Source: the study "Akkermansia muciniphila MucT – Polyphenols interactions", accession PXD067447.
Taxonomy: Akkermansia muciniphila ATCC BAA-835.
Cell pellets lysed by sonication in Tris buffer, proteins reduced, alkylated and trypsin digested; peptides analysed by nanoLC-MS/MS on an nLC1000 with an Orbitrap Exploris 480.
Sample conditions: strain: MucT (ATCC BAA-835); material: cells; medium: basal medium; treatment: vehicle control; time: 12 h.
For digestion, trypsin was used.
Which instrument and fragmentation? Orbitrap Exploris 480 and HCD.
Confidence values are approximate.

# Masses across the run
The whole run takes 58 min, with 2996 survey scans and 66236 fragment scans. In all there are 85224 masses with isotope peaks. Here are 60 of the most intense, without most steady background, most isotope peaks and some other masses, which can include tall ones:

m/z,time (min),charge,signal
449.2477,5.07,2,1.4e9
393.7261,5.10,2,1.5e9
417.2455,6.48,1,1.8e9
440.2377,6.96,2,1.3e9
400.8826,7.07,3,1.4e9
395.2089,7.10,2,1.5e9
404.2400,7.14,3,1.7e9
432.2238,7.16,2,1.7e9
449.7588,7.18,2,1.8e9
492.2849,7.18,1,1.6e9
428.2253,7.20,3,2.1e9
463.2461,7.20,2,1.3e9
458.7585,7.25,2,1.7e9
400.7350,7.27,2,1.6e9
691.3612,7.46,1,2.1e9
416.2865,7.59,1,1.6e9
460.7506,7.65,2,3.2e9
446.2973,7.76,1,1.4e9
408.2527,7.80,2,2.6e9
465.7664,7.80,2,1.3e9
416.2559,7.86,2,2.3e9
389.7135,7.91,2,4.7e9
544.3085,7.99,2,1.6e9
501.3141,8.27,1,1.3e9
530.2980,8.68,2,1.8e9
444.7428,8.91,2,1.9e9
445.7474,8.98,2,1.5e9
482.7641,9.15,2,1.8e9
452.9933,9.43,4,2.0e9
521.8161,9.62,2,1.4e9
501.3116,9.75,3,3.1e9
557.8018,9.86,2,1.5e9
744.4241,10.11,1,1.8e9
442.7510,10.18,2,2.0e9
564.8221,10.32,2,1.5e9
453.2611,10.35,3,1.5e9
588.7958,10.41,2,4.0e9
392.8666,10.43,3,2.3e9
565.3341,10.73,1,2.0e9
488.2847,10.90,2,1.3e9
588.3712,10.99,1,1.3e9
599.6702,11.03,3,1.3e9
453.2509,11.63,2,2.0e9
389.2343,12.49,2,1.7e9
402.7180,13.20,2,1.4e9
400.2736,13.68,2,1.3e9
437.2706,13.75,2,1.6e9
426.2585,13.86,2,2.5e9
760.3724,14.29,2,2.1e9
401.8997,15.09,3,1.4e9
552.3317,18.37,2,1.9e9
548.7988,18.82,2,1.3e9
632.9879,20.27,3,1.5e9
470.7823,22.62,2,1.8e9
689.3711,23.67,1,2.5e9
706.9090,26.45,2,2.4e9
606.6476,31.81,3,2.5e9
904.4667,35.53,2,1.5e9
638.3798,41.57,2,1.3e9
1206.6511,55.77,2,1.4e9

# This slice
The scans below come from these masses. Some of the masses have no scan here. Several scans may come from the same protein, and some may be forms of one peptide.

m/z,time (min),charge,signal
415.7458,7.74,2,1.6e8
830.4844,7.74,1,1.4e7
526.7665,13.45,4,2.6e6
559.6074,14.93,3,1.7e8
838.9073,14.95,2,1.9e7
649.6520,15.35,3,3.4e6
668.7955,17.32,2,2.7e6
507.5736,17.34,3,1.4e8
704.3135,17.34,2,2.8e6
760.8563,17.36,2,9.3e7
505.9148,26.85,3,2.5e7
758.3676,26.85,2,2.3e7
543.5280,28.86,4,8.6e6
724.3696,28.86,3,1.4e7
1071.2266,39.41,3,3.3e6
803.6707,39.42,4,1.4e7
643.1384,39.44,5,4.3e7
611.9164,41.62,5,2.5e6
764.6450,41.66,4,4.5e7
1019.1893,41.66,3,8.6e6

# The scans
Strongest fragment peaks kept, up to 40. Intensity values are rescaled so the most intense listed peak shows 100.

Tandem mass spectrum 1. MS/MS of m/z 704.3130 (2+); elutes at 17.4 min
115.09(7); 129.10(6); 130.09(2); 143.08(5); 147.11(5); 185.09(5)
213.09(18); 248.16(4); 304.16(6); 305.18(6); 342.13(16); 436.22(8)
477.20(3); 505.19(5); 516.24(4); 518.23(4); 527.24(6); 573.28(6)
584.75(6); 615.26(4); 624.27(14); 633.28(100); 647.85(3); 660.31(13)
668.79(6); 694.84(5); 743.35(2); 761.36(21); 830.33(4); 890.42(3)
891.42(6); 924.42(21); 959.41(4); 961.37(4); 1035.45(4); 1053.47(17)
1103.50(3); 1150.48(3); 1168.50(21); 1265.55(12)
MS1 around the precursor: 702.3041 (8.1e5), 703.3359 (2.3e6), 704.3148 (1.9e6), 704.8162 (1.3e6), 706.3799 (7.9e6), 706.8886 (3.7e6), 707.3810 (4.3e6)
Peptide: AAPDEYTSHMGTK
Confidence: 99%
Also possible: n/a
Source protein: Beta-ketoacyl-[acyl-carrier-protein] synthase III (fabH, B2UPJ0)
Marked peaks:
147.11: y1
248.16: y2
305.18: y3
436.22: y4
573.28: y5
660.31: y6
761.36: y7
924.42: y8
1053.47: y9
527.24: y9^2
1168.50: y10
584.75: y10^2
1265.55: y11
633.28: y11^2
668.79: y12^2
143.08: b2
129.10: y1-H2O
130.09: y1-NH3
743.35: y7-H2O
1035.45: y9-H2O
518.23: y9-H2O^2
1150.48: y10-H2O
624.27: y11-H2O^2
115.09: a2
185.09: internal-PD-CO
213.09: internal-PD
342.13: internal-PDE
505.19: internal-PDEY

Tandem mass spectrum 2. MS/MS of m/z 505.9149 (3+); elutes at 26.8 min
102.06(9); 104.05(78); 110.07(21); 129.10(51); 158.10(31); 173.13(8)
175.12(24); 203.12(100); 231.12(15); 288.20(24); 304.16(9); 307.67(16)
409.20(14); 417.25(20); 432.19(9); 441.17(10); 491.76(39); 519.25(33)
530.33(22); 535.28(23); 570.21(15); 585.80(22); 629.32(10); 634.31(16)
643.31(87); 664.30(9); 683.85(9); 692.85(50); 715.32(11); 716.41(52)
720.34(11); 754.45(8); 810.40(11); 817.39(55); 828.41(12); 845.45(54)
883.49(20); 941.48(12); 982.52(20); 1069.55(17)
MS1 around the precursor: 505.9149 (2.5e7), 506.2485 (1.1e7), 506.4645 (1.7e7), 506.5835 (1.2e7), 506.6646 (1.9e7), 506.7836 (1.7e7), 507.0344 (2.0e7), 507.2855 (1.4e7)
Peptide: MVDTSHEWIIER
Confidence: 99%
Also possible: n/a
Source protein: Beta-ketoacyl-[acyl-carrier-protein] synthase III (fabH, B2UPJ0)
Marked peaks:
175.12: y1
304.16: y2
417.25: y3
530.33: y4
716.41: y5
845.45: y6
982.52: y7
491.76: y7^2
535.28: y8^2
585.80: y9^2
643.31: y10^2
692.85: y11^2
231.12: b2
634.31: y10-H2O^2
683.85: y11-H2O^2
203.12: a2
441.17: internal-DTSH
102.06: immonium E
104.05: immonium M
110.07: immonium H

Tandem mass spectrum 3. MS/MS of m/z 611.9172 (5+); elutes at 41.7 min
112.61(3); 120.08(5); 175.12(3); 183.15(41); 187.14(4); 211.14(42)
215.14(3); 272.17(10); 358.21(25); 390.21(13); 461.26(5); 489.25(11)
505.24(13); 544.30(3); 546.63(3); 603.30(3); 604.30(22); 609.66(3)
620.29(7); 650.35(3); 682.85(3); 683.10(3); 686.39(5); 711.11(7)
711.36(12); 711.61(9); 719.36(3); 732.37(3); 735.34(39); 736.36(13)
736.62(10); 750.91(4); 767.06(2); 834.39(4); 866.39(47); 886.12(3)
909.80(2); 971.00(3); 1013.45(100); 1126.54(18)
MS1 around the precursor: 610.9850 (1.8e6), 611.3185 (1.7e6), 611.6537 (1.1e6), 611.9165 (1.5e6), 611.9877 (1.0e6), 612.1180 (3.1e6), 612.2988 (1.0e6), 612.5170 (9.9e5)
Peptide: LTNADLEKMVDTSHEWIIERTGIVER
Confidence: 90%
Also possible: n/a
Source protein: Beta-ketoacyl-[acyl-carrier-protein] synthase III (fabH, B2UPJ0)
Marked peaks:
175.12: y1
358.21: y9^3
686.39: y11^2
750.91: y12^2
546.63: y13^3
971.00: y16^2
767.06: y19^3
886.12: y22^3
909.80: y23^3
215.14: b2
834.39: b15-NH3^2
187.14: a2

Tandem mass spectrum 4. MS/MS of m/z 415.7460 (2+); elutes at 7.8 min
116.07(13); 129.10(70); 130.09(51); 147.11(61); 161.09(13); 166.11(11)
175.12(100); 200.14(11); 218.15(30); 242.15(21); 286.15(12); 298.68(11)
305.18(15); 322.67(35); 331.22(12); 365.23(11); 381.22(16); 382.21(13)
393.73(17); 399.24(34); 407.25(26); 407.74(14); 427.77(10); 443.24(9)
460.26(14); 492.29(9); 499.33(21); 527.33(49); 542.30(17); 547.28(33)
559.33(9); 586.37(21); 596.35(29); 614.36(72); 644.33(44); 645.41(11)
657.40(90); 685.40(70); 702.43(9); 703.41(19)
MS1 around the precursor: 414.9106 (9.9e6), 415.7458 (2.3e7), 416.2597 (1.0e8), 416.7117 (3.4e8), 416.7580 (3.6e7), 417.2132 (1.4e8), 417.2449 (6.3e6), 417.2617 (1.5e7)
Peptide: TGIVERR
Confidence: 99%
Also possible: n/a
Source protein: Beta-ketoacyl-[acyl-carrier-protein] synthase III (fabH, B2UPJ0)
Marked peaks:
175.12: y1
331.22: y2
460.26: y3
559.33: y4
365.23: y6^2
443.24: y3-NH3
542.30: y4-NH3
Probably mixed in: RVTGLSAK, charge 2, m/z 416.26; its peaks: y1 147.11, y2 218.15, y3 305.18, b5 527.33, b6 614.36, b7 685.40

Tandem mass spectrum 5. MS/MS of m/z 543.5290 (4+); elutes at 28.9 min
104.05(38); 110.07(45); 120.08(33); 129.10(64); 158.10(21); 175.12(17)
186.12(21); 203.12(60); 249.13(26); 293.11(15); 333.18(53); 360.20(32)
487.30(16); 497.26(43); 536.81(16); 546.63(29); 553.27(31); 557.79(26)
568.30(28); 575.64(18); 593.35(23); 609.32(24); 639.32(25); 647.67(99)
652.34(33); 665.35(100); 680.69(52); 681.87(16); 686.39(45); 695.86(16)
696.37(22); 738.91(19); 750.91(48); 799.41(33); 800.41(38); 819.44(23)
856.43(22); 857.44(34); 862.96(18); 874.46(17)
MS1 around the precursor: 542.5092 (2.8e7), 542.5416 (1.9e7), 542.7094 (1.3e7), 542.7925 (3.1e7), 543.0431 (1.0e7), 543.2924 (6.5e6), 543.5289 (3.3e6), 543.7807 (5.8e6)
Relative to scan 2, this peptide measures about 655.36 Da heavier. Shared peaks include that scan's y1. Moved by the same mass, divided by the ion's charge: scan 2's y7^2 to 819.44 (y13^2 here), y8^2 to 862.96 (y14^2 here).
Peptide: MVDTSHEWIIERTGIVER
Confidence: 99%
Also possible: n/a
Source protein: Beta-ketoacyl-[acyl-carrier-protein] synthase III (fabH, B2UPJ0)
Marked peaks:
175.12: y1
536.81: y9^2
593.35: y10^2
686.39: y11^2
750.91: y12^2
819.44: y13^2
546.63: y13^3
862.96: y14^2
575.64: y14^3
609.32: y15^3
647.67: y16^3
680.69: y17^3
203.12: a2
104.05: immonium M
110.07: immonium H

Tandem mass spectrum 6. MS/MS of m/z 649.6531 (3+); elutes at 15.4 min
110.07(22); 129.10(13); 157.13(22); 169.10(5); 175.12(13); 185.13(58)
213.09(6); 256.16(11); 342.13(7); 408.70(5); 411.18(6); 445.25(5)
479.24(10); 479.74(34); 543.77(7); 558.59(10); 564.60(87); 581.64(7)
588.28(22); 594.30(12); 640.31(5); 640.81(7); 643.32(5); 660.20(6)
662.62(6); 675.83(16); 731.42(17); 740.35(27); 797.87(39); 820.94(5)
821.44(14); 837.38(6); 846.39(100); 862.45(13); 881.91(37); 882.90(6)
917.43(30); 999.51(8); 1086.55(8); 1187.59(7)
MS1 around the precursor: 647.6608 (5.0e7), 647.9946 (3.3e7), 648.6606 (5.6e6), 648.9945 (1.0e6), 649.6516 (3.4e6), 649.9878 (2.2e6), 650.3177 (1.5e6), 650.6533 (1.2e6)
Peptide: IAAPDEYTSHMGTKAAQR
Confidence: 99%
Also possible: n/a
Source protein: Beta-ketoacyl-[acyl-carrier-protein] synthase III (fabH, B2UPJ0)
Marked peaks:
175.12: y1
445.25: y4
731.42: y7
862.45: y8
999.51: y9
1086.55: y10
543.77: y10^2
1187.59: y11
594.30: y11^2
675.83: y12^2
740.35: y13^2
797.87: y14^2
846.39: y15^2
564.60: y15^3
881.91: y16^2
588.28: y16^3
917.43: y17^2
185.13: b2
256.16: b3
837.38: y15-H2O^2
157.13: a2
169.10: internal-AP
213.09: internal-PD
342.13: internal-PDE
110.07: immonium H

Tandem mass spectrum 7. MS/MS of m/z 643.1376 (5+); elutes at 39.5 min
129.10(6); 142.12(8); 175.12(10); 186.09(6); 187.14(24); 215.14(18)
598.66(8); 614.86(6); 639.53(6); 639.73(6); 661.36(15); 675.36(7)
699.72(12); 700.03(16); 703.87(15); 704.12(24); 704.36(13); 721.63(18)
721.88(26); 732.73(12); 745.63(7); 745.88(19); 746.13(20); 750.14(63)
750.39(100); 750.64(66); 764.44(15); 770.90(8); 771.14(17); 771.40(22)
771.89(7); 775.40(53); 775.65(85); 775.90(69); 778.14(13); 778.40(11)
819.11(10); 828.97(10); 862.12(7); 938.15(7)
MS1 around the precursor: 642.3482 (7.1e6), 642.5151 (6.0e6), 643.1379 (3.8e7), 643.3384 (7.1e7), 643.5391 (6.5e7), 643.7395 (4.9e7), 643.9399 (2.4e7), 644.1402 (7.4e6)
Compared with scan 3, this peptide measures about 156.10 Da heavier. Recurring here: scan 3's b2 and y1. Shifted by that mass, divided by the ion's charge: that scan's y11^2 to 764.44 (y12^2 here), y12^2 to 828.97 (y13^2 here), y13^3 to 598.66 (y14^3 here), y19^3 to 819.11 (y20^3 here), y22^3 to 938.15 (y23^3 here).
Peptide: LTNADLEKMVDTSHEWIIERTGIVERR
Confidence: 90%
Also possible: n/a
Source protein: Beta-ketoacyl-[acyl-carrier-protein] synthase III (fabH, B2UPJ0)
Marked peaks:
175.12: y1
614.86: y10^2
764.44: y12^2
828.97: y13^2
598.66: y14^3
661.36: y16^3
732.73: y18^3
819.11: y20^3
862.12: y21^3
938.15: y23^3
215.14: b2
187.14: a2
639.53: prec-H2O^5
639.73: prec-NH3^5

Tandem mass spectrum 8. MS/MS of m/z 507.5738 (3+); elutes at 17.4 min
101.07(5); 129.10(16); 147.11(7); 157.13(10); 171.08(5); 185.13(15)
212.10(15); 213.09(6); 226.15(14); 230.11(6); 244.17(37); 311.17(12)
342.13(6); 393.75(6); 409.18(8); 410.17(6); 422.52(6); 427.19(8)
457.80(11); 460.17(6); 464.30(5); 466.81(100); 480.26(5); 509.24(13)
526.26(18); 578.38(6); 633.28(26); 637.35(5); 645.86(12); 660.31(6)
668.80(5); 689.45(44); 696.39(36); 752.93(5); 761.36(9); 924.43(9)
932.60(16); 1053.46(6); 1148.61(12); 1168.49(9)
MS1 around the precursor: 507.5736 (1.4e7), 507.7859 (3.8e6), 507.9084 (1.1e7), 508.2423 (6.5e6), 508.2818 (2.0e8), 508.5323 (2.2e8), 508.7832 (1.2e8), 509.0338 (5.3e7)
Compared with scan 1, the neutral mass is about 113.09 Da heavier. The two peak together, so the shorter may have broken off the longer in the ion source. Shared peaks include that scan's y1, y6, y7, y8, y9, y10, y11^2 and y12^2.
Peptide: IAAPDEYTSHMGTK
Confidence: 99%
Also possible: n/a
Source protein: Beta-ketoacyl-[acyl-carrier-protein] synthase III (fabH, B2UPJ0)
Marked peaks:
147.11: y1
660.31: y6
761.36: y7
924.43: y8
1053.46: y9
1168.49: y10
633.28: y11^2
422.52: y11^3
668.80: y12^2
185.13: b2
129.10: y1-H2O
157.13: a2

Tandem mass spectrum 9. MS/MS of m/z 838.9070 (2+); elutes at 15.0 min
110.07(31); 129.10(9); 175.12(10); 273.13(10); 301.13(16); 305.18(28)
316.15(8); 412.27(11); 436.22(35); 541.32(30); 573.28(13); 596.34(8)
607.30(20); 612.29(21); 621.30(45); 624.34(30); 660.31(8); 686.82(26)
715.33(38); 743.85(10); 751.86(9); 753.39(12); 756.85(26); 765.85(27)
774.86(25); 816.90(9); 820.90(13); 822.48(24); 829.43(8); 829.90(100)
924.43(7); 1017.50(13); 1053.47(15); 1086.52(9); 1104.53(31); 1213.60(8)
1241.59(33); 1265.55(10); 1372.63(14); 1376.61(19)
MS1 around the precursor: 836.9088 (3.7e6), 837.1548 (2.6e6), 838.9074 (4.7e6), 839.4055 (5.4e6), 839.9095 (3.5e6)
Compared with scan 1, the neutral mass is about 269.19 Da heavier. Recurring here: that scan's y3, y4, y5, y6, y9 and y11. Shifted by that mass: scan 1's b2 to 412.27 (b4 here).
Peptide: RIAAPDEYTSHMGTK
Confidence: 99%
Also possible: n/a
Source protein: Beta-ketoacyl-[acyl-carrier-protein] synthase III (fabH, B2UPJ0)
Marked peaks:
305.18: y3
436.22: y4
573.28: y5
660.31: y6
1053.47: y9
1265.55: y11
412.27: b4
624.34: b6
753.39: b7
1017.50: b9
1104.53: b10
1241.59: b11
621.30: b11^2
1372.63: b12
686.82: b12^2
715.33: b13^2
765.85: b14^2
129.10: y1-H2O
751.86: y14-H2O^2
1086.52: b10-H2O
612.29: b11-H2O^2
756.85: b14-H2O^2
1213.60: a11
829.90: prec-H2O^2
110.07: immonium H

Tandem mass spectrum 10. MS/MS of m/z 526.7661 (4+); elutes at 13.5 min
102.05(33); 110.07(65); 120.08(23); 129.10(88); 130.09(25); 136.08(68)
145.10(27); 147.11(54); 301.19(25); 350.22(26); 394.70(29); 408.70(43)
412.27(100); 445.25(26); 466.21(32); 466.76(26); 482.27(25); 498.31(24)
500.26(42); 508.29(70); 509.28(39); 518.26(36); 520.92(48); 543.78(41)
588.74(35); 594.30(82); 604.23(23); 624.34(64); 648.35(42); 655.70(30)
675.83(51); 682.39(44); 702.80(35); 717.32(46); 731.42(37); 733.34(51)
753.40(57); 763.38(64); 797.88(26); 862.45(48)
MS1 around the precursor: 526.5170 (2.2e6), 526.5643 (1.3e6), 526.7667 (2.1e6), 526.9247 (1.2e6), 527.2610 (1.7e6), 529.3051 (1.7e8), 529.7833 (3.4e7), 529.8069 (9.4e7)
Peptide: RIAAPDEYTSHMGTKAAQR at M+1
Confidence: 99%
Also possible: n/a
Source protein: Beta-ketoacyl-[acyl-carrier-protein] synthase III (fabH, B2UPJ0)
Marked peaks:
445.25: y4
731.42: y7
862.45: y8
500.26: y9^2
543.78: y10^2
594.30: y11^2
675.83: y12^2
797.88: y14^2
412.27: b4
624.34: b6
753.40: b7
301.19: internal-TKA
102.05: immonium E
110.07: immonium H
136.08: immonium Y

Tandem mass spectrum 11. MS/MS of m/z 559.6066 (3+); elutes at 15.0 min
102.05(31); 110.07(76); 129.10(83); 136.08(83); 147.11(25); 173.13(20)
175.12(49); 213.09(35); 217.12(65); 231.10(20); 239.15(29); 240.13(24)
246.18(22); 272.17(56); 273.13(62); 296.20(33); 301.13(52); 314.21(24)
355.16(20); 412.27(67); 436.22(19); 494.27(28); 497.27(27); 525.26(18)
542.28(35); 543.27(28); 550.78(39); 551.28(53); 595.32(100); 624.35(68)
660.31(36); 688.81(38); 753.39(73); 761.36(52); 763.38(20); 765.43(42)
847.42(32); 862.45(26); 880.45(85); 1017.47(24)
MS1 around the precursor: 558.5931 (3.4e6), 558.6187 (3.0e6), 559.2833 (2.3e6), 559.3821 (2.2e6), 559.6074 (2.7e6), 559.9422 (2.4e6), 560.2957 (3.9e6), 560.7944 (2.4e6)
Same neutral mass as scan 9, at another charge and at about the same time. Recurring here: scan 9's b4, b6, b7, y4 and y6.
Peptide: RIAAPDEYTSHMGTK
Confidence: 99%
Also possible: n/a
Source protein: Beta-ketoacyl-[acyl-carrier-protein] synthase III (fabH, B2UPJ0)
Marked peaks:
147.11: y1
436.22: y4
660.31: y6
761.36: y7
412.27: b4
624.35: b6
753.39: b7
129.10: y1-H2O
240.13: internal-AAP
355.16: internal-AAPD
102.05: immonium E
110.07: immonium H
136.08: immonium Y

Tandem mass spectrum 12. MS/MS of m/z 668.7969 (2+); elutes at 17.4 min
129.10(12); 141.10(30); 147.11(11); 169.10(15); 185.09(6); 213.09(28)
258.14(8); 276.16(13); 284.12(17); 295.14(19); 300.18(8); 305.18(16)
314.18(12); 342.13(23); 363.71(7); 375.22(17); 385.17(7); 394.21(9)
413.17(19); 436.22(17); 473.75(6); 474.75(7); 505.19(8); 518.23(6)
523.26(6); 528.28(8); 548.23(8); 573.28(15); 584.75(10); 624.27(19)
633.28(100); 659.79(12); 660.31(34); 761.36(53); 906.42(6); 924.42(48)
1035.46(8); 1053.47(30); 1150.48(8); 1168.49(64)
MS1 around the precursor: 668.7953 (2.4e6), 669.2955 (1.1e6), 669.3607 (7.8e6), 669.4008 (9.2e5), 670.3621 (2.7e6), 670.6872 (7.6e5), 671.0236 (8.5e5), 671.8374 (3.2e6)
Compared with scan 1, this peptide measures about 71.03 Da lighter. The two peak together, so the shorter may have broken off the longer in the ion source. Recurring here: that scan's y5, y6, y7, y8, y9, y10, y10^2 and y11^2.
Peptide: APDEYTSHMGTK
Confidence: 99%
Also possible: n/a
Source protein: Beta-ketoacyl-[acyl-carrier-protein] synthase III (fabH, B2UPJ0)
Marked peaks:
147.11: y1
305.18: y3
436.22: y4
573.28: y5
660.31: y6
761.36: y7
924.42: y8
1053.47: y9
1168.49: y10
584.75: y10^2
633.28: y11^2
169.10: b2
284.12: b3
413.17: b4
129.10: y1-H2O
906.42: y8-H2O
1035.46: y9-H2O
518.23: y9-H2O^2
1150.48: y10-H2O
624.27: y11-H2O^2
141.10: a2
385.17: a4
659.79: prec-H2O^2
185.09: internal-PD-CO
213.09: internal-PD
342.13: internal-PDE
505.19: internal-PDEY

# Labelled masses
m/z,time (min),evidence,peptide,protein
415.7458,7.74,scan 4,TGIVERR,fabH
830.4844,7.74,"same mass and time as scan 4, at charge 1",TGIVERR,fabH
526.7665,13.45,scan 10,RIAAPDEYTSHMGTKAAQR at M+1,fabH
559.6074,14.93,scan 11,RIAAPDEYTSHMGTK,fabH
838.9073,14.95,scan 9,RIAAPDEYTSHMGTK,fabH
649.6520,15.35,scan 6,IAAPDEYTSHMGTKAAQR,fabH
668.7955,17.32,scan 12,APDEYTSHMGTK,fabH
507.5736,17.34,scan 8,IAAPDEYTSHMGTK,fabH
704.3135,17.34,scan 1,AAPDEYTSHMGTK,fabH
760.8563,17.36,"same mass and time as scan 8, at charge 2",IAAPDEYTSHMGTK,fabH
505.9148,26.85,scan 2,MVDTSHEWIIER,fabH
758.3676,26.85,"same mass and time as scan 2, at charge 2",MVDTSHEWIIER,fabH
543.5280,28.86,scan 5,MVDTSHEWIIERTGIVER,fabH
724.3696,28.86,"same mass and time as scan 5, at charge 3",MVDTSHEWIIERTGIVER,fabH
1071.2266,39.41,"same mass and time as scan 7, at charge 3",LTNADLEKMVDTSHEWIIERTGIVERR,fabH
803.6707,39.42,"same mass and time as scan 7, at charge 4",LTNADLEKMVDTSHEWIIERTGIVERR,fabH
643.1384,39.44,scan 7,LTNADLEKMVDTSHEWIIERTGIVERR,fabH
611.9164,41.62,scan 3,LTNADLEKMVDTSHEWIIERTGIVER,fabH
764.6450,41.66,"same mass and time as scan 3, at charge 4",LTNADLEKMVDTSHEWIIERTGIVER,fabH
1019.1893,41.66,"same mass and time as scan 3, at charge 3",LTNADLEKMVDTSHEWIIERTGIVER,fabH

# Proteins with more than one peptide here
- Scans 1, 2, 3, 4, 5, 6, 7, 8, 9, 10, 11 and 12: 11 peptides of Beta-ketoacyl-[acyl-carrier-protein] synthase III (fabH, B2UPJ0). These scans cover residues 28-72 of its 339 residues.